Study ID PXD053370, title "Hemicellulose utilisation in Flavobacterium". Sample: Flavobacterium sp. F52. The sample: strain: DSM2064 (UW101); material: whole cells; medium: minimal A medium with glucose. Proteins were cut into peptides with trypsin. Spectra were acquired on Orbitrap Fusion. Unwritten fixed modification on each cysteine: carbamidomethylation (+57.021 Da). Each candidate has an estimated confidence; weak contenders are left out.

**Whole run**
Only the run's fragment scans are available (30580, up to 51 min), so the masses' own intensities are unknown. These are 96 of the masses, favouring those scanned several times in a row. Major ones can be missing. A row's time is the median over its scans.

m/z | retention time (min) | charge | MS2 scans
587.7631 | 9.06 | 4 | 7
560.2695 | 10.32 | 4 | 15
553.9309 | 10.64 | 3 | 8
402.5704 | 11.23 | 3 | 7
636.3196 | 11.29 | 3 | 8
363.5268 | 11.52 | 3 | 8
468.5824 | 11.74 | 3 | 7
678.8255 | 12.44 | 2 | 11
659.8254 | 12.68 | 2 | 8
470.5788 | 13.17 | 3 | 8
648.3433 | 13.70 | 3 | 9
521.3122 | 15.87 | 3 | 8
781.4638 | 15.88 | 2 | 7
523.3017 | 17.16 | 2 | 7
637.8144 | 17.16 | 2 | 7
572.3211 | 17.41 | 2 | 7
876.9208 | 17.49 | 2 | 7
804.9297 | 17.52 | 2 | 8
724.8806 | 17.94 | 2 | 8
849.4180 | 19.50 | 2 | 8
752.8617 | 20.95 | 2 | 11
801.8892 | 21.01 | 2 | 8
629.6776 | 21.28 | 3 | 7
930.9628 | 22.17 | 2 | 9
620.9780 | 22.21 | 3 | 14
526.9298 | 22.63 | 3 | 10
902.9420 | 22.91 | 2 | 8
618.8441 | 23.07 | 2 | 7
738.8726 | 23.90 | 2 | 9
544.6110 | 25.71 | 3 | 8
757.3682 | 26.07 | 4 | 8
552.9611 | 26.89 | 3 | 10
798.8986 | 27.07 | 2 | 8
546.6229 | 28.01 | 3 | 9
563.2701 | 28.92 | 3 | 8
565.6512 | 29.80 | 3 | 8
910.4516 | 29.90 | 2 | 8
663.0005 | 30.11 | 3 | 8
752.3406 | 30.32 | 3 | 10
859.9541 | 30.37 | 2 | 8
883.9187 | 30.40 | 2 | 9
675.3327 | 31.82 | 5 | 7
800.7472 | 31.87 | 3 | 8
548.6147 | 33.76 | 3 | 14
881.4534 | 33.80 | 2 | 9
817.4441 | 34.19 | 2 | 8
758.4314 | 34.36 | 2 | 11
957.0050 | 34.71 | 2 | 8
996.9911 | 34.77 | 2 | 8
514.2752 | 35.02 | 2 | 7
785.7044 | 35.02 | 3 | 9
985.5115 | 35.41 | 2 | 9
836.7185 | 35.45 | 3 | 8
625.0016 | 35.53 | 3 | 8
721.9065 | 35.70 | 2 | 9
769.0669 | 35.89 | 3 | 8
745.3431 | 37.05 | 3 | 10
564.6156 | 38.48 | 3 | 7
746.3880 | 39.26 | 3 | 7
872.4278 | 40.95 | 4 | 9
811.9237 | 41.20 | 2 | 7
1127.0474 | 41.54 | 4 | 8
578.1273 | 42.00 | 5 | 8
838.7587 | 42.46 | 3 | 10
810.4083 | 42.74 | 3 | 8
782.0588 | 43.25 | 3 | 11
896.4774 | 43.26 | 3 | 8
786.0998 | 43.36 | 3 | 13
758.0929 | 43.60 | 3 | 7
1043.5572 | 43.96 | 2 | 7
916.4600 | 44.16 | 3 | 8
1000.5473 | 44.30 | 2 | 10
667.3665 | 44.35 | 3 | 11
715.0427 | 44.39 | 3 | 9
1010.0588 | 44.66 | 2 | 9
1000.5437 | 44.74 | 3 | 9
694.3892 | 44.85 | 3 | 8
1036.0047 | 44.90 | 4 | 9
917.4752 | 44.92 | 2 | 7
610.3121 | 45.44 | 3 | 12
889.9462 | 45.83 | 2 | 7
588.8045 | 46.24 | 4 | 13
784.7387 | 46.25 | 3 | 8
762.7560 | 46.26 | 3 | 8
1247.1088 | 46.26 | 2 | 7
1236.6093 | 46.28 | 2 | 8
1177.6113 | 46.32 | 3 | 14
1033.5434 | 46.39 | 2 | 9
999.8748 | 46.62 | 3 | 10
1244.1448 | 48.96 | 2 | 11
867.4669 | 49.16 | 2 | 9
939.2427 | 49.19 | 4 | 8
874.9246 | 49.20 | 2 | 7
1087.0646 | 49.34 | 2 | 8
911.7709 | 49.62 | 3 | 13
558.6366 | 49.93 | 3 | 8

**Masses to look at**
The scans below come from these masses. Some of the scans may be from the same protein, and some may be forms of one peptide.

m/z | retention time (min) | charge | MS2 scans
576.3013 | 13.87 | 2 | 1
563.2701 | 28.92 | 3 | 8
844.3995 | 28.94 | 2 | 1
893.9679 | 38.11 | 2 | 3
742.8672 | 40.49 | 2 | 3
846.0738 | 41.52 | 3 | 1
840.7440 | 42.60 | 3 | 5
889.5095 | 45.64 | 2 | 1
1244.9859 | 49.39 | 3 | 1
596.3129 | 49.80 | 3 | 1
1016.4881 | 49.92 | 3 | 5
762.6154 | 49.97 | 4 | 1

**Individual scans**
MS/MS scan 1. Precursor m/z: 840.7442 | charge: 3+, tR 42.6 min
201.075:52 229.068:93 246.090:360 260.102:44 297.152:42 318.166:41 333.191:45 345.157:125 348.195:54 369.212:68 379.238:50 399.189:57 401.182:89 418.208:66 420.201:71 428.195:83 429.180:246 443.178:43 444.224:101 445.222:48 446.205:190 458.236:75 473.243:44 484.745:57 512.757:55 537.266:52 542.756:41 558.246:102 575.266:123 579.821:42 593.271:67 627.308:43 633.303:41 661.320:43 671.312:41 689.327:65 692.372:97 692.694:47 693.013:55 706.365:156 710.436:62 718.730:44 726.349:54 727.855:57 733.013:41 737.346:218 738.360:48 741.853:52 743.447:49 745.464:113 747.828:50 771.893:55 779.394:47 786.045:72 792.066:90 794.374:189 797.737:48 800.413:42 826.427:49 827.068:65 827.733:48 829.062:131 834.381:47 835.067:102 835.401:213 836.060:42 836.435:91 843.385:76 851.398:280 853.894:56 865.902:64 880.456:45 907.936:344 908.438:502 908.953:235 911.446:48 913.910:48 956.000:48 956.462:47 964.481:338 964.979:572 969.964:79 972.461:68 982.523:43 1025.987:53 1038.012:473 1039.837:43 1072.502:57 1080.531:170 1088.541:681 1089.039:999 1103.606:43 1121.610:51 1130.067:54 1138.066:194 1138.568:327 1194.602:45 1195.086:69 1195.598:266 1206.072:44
Sequence: MNVTFLLNNPEHTETFDALWK - high
Fragment matches:
y18(2+) 13C 1089.04
y18(2+) 1088.54
y16(2+) 13C 964.98
y15(2+) 13C 908.44
y17(2+) 1038.01
b2 246.09
y15(2+) 907.94
y16(2+) 964.48
y19(2+) 13C 1138.57
y14(2+) 851.40
b4-17 429.18
y12(2+) 737.35
prec-17(3+) 13C 835.40
y19(2+) 1138.07
b4 446.21
y13(2+) 794.37
b6 706.37
b3 345.16
b5-18 575.27
prec-17(3+) 835.07
b2-17 229.07
b4-18 428.20
y20(2+) 1195.09
b5 593.27
a4 418.21
b6-17 689.33
y6 779.39
y2 333.19
y7 880.46

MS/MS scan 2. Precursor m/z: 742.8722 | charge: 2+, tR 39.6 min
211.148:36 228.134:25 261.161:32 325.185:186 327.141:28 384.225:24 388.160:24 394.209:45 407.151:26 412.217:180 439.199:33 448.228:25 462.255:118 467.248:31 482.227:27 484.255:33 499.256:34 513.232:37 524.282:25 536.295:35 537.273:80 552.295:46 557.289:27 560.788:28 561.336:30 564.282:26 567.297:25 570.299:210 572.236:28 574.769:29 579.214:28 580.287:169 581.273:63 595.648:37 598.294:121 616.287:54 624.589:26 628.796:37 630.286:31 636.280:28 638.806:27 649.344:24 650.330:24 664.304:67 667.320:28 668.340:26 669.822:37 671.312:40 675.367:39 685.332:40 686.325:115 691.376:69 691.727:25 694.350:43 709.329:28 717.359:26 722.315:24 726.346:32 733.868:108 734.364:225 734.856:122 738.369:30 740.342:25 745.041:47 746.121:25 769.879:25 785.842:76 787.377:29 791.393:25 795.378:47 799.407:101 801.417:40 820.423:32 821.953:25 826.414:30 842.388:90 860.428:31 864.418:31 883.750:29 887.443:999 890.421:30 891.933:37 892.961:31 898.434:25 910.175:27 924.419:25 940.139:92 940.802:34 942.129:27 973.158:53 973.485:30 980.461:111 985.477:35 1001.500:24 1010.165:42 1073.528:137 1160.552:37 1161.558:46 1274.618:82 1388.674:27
Sequence: PLNSWPDNVSLDK - high
Fragment matches:
y8 887.44
prec-17(2+) 734.36
a5 570.30
b3 325.19
b4 412.22
b5-18 580.29
y9 1073.53
b5 598.29
y4 462.26
prec-18(2+) 733.87
y11 1274.62
y9(2+) 537.27
b5-17 581.27
y10 13C 1161.56
b4-18 394.21
y12(2+) 694.35
y12-18(2+) 685.33
y6 675.37
internal-PDNVS 513.23
y11-18(2+) 628.80
y10 1160.55
b2 211.15
internal-LN 228.13
b8 924.42
a4 384.23
internal-NSW 388.16

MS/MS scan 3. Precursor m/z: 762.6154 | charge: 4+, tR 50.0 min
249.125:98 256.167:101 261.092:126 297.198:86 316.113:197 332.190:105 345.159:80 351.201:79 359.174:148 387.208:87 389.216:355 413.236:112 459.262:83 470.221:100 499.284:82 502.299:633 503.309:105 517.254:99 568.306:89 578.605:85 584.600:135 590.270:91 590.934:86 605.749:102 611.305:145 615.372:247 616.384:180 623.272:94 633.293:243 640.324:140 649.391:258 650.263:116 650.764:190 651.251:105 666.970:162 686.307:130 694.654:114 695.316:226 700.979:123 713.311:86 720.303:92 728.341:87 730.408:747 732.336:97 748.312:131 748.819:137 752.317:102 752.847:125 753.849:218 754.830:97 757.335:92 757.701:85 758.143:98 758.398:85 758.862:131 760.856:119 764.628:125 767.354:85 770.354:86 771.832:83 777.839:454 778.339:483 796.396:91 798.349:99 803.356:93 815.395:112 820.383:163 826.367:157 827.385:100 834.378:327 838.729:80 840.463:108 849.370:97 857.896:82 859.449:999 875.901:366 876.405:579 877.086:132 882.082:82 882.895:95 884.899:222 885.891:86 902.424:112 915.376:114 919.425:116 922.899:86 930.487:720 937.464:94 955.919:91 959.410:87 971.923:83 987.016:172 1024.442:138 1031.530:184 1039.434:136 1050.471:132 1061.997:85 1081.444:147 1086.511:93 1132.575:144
Sequence: VGVMEEGTVVHDGDEITFTTAEDIIGNAK - high
Fragment matches:
y8 859.45
y7 730.41
y9 930.49
y5 502.30
b17-18(2+) 13C 876.41
b15(2+) 13C 778.34
b15(2+) 777.84
b17-18(2+) 875.90
y4 389.22
b16(2+) 834.38
y6 615.37
b17(2+) 884.90
internal-EEG 316.11
y10 1031.53
y11 1132.58
y12(2+) 640.32
b20-18(2+) 1050.47
b9 902.42
y3 332.19
b3 256.17
b8 803.36
b4 387.21
b14(2+) 713.31

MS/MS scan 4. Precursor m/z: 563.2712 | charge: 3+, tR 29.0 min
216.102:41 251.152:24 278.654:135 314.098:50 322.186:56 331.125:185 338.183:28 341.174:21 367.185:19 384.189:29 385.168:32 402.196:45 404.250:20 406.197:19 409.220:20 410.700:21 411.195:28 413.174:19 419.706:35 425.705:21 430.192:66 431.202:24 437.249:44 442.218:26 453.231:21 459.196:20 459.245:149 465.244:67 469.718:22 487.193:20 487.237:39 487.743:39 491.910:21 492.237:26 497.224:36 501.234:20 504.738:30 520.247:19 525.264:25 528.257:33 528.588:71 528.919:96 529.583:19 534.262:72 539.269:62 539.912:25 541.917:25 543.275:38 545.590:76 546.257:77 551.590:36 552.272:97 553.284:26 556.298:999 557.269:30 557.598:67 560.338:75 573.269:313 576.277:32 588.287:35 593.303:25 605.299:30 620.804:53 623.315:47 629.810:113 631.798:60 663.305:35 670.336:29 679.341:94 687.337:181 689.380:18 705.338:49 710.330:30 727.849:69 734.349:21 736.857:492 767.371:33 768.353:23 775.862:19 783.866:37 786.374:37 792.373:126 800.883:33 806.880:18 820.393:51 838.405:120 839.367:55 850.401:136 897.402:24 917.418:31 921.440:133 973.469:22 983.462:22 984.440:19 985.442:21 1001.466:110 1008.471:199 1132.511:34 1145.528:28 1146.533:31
Sequence: SQDVLHSAYMPHFR - high
Fragment matches:
y4 556.30
y12(2+) 736.86
y9(2+) 573.27
y8 1008.47
b3 331.13
y5 687.34
y3 459.25
y6 850.40
y4(2+) 278.65
y7 921.44
y13-17(2+) 792.37
b8 838.41
y10(2+) 629.81
b9 1001.47
y11(2+) 679.34
y13(3+) 534.26
y12-18(2+) 727.85
prec-17(3+) 557.60
internal-DVLH 465.24
b4 430.19
y4-17 539.27
y2 322.19
y10-18(2+) 620.80
b8-18 820.39
b3-17 314.10
a4 402.20
internal-VLHS 437.25
b5 543.28
b8(2+) 419.71
b6-17 663.31
b10 1132.51
y13(2+) 800.88
b7 767.37
y9 13C 1146.53
y8(2+) 504.74
prec-18(3+) 557.27
b7(2+) 384.19
y11-18(2+) 670.34
b8-17(2+) 411.20
internal-LHS 338.18
y9 1145.53
y3-17 442.22
b9-18(2+) 492.24
b5-18 525.26
internal-LH 251.15
a9 973.47
b9-18 983.46
y11(3+) 453.23
b9-17 13C 985.44
b8-18(2+) 410.70
y6(2+) 425.71
internal-LHSA 409.22
b9(2+) 501.23
internal-HSAY 459.20
b9-17 984.44

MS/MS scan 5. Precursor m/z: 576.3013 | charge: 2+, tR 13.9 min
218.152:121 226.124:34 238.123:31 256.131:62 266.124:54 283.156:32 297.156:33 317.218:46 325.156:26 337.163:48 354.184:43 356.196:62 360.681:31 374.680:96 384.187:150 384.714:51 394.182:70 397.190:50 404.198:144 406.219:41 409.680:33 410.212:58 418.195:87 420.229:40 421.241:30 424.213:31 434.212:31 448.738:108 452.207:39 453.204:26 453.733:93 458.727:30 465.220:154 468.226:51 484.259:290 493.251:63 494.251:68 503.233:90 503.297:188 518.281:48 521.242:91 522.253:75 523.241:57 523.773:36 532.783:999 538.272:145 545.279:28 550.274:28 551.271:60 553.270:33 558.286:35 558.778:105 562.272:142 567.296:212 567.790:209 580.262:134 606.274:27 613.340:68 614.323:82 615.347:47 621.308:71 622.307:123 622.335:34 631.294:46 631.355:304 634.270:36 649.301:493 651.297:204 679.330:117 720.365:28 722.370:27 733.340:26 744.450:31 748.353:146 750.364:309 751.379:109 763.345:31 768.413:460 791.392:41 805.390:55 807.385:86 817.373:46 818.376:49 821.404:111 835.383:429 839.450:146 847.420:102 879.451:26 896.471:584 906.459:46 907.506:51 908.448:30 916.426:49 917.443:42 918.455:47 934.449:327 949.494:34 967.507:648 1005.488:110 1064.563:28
Sequence: SPAGAHQWVAK - high
Fragment matches:
y10(2+) 532.78
y9 967.51
y8 896.47
b7 649.30
y6 768.41
b8 835.38
b9 934.45
y5 631.36
y9(2+) 484.26
prec-18(2+) 567.30
prec-17(2+) 567.79
y4 503.30
b5 384.19
y7 839.45
internal-PAGAHQ 562.27
y2 218.15
b10 1005.49
y6-17 751.38
y8(2+) 448.74
b6 521.24
b6-18 503.23
b8(2+) 418.20
a8 807.39
y5-17 614.32
a7 621.31
internal-GAHQ 394.18
a6 493.25
b3 256.13
internal-HQWV 551.27
internal-AHQW 523.24
internal-HQ 266.12
y6(2+) 384.71
internal-AHQ 337.16
b8-18 817.37
y3 317.22
b7-18 631.29
a9 906.46
y7(2+) 420.23
internal-PAGA 297.16
b8-17(2+) 409.68
internal-PAGAH 434.21
b9-18(2+) 458.73
y10 1064.56
y8-17 879.45
b7(2+) 325.16

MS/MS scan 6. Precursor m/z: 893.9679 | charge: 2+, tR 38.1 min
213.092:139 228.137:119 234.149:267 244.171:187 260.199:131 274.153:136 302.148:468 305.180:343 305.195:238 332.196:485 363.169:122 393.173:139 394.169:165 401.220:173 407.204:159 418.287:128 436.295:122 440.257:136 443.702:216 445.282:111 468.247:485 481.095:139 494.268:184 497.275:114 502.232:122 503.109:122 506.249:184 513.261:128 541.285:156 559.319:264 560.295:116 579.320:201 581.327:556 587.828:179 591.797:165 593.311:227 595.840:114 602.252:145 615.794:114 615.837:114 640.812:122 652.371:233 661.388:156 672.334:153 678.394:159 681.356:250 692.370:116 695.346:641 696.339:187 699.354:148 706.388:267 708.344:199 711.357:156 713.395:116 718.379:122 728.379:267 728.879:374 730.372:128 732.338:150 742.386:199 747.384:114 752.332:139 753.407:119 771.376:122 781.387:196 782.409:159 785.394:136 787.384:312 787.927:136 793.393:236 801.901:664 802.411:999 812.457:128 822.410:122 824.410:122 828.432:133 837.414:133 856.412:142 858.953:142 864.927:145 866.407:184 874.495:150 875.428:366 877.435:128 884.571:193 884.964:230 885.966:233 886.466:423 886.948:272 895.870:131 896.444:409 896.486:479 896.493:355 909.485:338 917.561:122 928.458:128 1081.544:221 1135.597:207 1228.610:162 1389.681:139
Sequence: AIFLNFGDKEALYASK - high
Fragment matches:
y14(2+) 801.90
y5 581.33
b3 332.20
y4 468.25
y13(2+) 13C 728.88
y3 305.18
y2 234.15
b6 706.39
y13(2+) 728.38
b5 559.32
y14-17(2+) 793.39
y6 652.37
prec-18(2+) 884.96
y10 1081.54
b10 1135.60
y11 1228.61
a6 678.39
y10(2+) 541.29
b4 445.28

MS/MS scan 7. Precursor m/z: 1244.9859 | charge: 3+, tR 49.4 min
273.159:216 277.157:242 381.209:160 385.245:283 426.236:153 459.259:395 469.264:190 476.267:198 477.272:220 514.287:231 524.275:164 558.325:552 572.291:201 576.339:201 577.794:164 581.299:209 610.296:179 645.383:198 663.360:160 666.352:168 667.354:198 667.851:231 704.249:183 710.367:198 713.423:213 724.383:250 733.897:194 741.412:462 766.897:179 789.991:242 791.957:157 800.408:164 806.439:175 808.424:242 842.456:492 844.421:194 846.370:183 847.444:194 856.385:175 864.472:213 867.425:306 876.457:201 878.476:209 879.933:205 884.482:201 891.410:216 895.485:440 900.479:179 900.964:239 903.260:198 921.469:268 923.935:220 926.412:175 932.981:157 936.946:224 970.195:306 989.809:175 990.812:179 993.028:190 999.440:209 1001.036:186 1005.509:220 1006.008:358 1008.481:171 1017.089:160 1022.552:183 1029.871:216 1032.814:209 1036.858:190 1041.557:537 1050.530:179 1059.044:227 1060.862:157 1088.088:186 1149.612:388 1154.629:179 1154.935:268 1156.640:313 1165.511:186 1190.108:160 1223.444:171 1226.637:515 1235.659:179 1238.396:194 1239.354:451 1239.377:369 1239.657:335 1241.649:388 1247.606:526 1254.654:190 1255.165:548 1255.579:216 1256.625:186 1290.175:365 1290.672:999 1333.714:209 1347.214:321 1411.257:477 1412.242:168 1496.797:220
Sequence: SIAIENLTAQLAGTNIIYISDISGLNAETTSNLRR - fairly high
Fragment matches:
y24(2+) 13C 1290.67
y23(2+) 13C 1255.17
b10 1041.56
b8 842.46
b7 741.41
b9-18 895.49
y24(2+) 1290.18
y18(2+) 13C 1006.01
b4 385.25
b7-17 724.38
b5 514.29
y18(2+) 1005.51
y28(2+) 1496.80
y10(2+) 581.30
y10-18(2+) 572.29
y5 645.38
y23(2+) 1254.65
b11 1154.63
y12(2+) 666.35
y9(2+) 524.28
Further peaks fit a co-eluting peptide: YIVTVSTGATGVADYLLTADDITK/2 at m/z 1244.14, with y4 476.27, b4 477.27, b5 576.34, b12 1149.61

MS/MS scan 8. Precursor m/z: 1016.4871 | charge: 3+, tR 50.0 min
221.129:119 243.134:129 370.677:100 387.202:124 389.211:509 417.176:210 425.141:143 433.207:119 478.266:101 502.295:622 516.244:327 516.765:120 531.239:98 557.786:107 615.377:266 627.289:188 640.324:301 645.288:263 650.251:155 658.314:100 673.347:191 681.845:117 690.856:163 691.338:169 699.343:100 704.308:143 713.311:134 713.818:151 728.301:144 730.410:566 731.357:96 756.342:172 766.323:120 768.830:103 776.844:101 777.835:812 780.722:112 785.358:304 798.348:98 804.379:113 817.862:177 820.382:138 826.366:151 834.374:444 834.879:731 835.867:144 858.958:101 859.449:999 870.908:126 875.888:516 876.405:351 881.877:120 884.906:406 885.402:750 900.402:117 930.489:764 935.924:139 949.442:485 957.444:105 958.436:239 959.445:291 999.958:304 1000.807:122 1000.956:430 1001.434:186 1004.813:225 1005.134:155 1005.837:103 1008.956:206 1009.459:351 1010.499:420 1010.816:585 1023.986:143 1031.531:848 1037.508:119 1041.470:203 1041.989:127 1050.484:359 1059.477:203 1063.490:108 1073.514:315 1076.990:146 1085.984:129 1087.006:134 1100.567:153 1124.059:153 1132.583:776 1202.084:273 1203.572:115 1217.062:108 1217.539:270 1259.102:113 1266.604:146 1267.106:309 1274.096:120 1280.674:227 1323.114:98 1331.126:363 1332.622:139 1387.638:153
Same neutral mass as scan 3, at another charge and at about the same time. The peaks in common include scan 3's y5, y6, y7, y8, y9, y10, y11 and y12(2+).
Sequence: VGVMEEGTVVHDGDEITFTTAEDIIGNAK - high
Fragment matches:
y8 859.45
y10 1031.53
b15(2+) 777.84
y11 1132.58
y9 930.49
b17(2+) 13C 885.40
b16(2+) 13C 834.88
y5 502.30
prec-17(3+) 1010.82
y7 730.41
b17-18(2+) 875.89
y4 389.21
b18-18(2+) 949.44
b16(2+) 834.37
prec-18(3+) 1010.50
b17(2+) 884.91
y25(2+) 1331.13
b20-18(2+) 1050.48
b19(2+) 13C 1009.46
b5 516.24
y20(2+) 1073.51
y24(2+) 13C 1267.11
b8-18 785.36
b19-18(2+) 999.96
y12(2+) 640.32
y23(2+) 1202.08
y6 615.38
b6 645.29
b18(2+) 958.44
internal-GVME 417.18
b19(2+) 1008.96
b20(2+) 1059.48
b12(2+) 627.29
y13(2+) 690.86
y26-18(2+) 1387.64
b14(2+) 13C 713.82
y24(2+) 1266.60
internal-HDGD 425.14
b14-18(2+) 704.31
y19(2+) 1023.99
b14(2+) 713.31
y5-17(2+) 243.13
b21-18(2+) 1085.98
b4 387.20
y13-18(2+) 681.85
b23(2+) 1217.06
y11-18(2+) 557.79
b15-18(2+) 768.83

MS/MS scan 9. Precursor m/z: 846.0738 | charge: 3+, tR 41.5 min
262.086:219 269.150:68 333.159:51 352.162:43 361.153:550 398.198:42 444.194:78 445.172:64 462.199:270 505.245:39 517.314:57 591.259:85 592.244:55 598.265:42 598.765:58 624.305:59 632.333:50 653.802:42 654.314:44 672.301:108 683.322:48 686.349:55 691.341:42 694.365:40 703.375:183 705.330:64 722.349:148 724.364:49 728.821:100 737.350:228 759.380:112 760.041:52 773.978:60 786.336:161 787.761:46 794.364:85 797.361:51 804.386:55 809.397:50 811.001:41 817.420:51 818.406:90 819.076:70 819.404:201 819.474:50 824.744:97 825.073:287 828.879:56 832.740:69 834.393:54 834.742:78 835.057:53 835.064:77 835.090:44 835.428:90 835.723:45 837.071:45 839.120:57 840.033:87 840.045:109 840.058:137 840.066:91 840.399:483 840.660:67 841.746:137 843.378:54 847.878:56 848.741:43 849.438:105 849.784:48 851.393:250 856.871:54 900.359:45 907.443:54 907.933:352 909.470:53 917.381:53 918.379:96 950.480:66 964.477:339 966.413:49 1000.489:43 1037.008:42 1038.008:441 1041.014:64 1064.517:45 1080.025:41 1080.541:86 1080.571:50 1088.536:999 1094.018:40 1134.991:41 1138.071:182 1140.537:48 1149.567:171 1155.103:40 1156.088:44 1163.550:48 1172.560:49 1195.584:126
Against scan 1, this peptide measures about 15.99 Da heavier. The peaks in common include scan 1's y12(2+), y13(2+), y14(2+), y15(2+), y16(2+), y17(2+), y18(2+) and y19(2+). Moved by the same mass: that scan's b2 to 262.09, b3 to 361.15, b4 to 462.20, b6 to 722.35.
Sequence: M[Oxidation]NVTFLLNNPEHTETFDALWK - high
Fragment matches:
y18(2+) 1088.54
b3 361.15
prec-17(3+) 840.40
y17(2+) 1038.01
y15(2+) 907.93
y16(2+) 964.48
b4 462.20
y14(2+) 851.39
y12(2+) 737.35
b2 262.09
y19(2+) 1138.07
b6 722.35
prec-64(3+) 824.74
prec-18(3+) 840.07
b7-17 818.41
b7 835.43
b5-18 591.26
y13(2+) 794.36
b4-18 444.19
b4-17 445.17
b6-17 705.33
y10(2+) 624.31
y4 517.31
b14(2+) 828.88
b5-17 592.24
b7-18 817.42
a3 333.16
y5 632.33
b4-64 398.20
y18-17(2+) 1080.03
b19-17(2+) 1094.02
y8(2+) 505.25

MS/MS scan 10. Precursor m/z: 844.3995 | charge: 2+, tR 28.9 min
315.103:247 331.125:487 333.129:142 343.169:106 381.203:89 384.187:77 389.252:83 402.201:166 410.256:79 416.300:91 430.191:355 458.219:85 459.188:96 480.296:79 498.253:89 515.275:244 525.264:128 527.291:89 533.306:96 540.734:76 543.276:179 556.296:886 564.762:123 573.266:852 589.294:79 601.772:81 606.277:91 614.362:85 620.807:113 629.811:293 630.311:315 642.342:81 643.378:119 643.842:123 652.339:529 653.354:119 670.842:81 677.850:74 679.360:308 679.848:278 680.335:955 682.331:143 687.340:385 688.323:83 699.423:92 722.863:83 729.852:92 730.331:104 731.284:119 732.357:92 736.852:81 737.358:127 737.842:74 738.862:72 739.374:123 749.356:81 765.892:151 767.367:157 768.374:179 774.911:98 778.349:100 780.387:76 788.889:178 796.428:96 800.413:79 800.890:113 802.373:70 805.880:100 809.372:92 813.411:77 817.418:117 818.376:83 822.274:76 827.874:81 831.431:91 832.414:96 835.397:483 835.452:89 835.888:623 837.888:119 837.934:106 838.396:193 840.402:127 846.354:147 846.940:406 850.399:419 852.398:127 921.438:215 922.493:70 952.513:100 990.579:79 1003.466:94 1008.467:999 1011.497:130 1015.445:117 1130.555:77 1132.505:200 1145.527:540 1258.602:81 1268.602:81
Same neutral mass as scan 4, in a different charge state and at about the same time. Recurring here: scan 4's y6, y7, y8, y9, y9(2+), y10(2+), y12(2+) and y13(2+).
Sequence: SQDVLHSAYMPHFR - high
Fragment matches:
y8 1008.47
b6 680.34
y4 556.30
y9(2+) 573.27
prec-17(2+) 835.89
y9 1145.53
a6 652.34
b3 331.13
prec-18(2+) 835.40
y6 850.40
y5 687.34
b4 430.19
y10(2+) 13C 630.31
y10(2+) 629.81
y7 921.44
b10 1132.51
b8 838.40
b5 543.28
b7 767.37
b5-18 525.26
y12(2+) 13C 737.36
a7 739.37
y10-18(2+) 620.81
y13(2+) 800.89
b11-18(2+) 606.28
y12(2+) 736.85
b7-18 749.36
y10 1258.60
b7(2+) 384.19

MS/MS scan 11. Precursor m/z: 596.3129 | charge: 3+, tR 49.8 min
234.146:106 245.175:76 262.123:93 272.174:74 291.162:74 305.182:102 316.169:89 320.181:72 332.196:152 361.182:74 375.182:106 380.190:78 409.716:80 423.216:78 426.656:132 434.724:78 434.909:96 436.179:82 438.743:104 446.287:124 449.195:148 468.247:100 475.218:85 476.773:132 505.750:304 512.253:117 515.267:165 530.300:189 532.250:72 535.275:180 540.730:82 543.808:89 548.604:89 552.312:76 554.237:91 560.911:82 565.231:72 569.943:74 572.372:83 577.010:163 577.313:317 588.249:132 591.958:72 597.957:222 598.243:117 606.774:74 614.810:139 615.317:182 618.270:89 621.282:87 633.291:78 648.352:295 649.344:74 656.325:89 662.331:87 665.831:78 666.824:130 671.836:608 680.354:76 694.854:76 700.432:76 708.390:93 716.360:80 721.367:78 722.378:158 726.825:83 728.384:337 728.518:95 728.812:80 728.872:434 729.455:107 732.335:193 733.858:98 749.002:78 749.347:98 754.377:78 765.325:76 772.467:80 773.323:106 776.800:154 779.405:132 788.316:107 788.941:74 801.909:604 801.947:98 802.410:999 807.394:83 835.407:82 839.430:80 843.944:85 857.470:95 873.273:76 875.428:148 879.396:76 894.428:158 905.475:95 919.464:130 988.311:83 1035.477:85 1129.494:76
The same neutral mass as scan 6, at another charge, but 12 min later. The peaks in common include scan 6's b3, y2, y3, y4, y13(2+) and y14(2+).
Sequence: AIFLNFGDKEALYASK - fairly high
Fragment matches:
y14(2+) 13C 802.41
y12(2+) 671.84
y14(2+) 801.91
y13(2+) 728.38
y11(2+) 13C 615.32
b3 332.20
y11(2+) 614.81
y2 234.15
y3 305.18
y4 468.25

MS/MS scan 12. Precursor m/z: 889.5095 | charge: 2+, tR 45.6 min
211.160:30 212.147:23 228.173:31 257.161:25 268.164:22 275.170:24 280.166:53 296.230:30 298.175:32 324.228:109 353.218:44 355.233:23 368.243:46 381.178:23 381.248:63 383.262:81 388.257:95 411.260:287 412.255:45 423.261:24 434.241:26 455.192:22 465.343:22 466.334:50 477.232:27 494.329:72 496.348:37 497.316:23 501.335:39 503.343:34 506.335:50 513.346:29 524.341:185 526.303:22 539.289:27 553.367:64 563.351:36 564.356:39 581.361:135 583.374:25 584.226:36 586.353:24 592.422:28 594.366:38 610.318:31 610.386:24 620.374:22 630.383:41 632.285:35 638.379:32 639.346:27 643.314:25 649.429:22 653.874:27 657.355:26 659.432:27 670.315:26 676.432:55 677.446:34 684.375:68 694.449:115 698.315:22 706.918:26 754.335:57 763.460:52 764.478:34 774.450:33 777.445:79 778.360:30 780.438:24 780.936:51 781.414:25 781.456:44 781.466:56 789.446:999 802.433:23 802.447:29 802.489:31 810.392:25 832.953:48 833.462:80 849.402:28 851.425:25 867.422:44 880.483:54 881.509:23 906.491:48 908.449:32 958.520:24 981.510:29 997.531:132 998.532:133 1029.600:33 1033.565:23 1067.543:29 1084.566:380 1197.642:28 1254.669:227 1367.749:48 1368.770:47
Sequence: LSPILGLSGYFEILQK - high
Fragment matches:
y14(2+) 789.45
y9 1084.57
b4 411.26
y11 1254.67
b5 524.34
b6 581.36
y8 13C 998.53
y8 997.53
b7 694.45
internal-PIL 324.23
y3 388.26
a4 383.26
y15(2+) 13C 833.46
y6 777.45
internal-PILGL 494.33
y12(2+) 684.38
a6 553.37
internal-PILG 381.25
b8 781.47
b7-18 676.43
prec-18(2+) 880.48
b3-18 280.17
b8-18 763.46
y14-17(2+) 780.94
b5-18 506.34
y12 1367.75
y15(2+) 832.95
y5 630.38
y4 501.34
a5 496.35
b6-18 563.35
b3 298.18
y9-17 1067.54
y10 1197.64
y2-18 257.16
y14-18(2+) 780.44
y2 275.17
internal-ILQ 355.23
internal-SGYF 455.19

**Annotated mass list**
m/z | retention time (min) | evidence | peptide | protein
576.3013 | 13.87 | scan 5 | SPAGAHQWVAK | katG
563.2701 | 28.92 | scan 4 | SQDVLHSAYMPHFR | -
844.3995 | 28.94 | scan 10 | SQDVLHSAYMPHFR | -
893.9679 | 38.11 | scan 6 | AIFLNFGDKEALYASK | -
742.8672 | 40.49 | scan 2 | PLNSWPDNVSLDK | katG
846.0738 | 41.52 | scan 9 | M[Oxidation]NVTFLLNNPEHTETFDALWK | -
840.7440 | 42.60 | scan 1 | MNVTFLLNNPEHTETFDALWK | -
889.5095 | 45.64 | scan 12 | LSPILGLSGYFEILQK | -
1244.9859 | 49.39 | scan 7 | SIAIENLTAQLAGTNIIYISDISGLNAETTSNLRR | -
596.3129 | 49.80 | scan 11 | AIFLNFGDKEALYASK | -
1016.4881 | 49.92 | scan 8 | VGVMEEGTVVHDGDEITFTTAEDIIGNAK | -
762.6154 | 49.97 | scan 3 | VGVMEEGTVVHDGDEITFTTAEDIIGNAK | -

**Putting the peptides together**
- Scans 2 and 5: 2 peptides of Catalase-peroxidase (katG, A0AAC9D5R6, Flavobacterium anhuiense). These scans cover residues 124-136 and 364-374 of its 758 residues.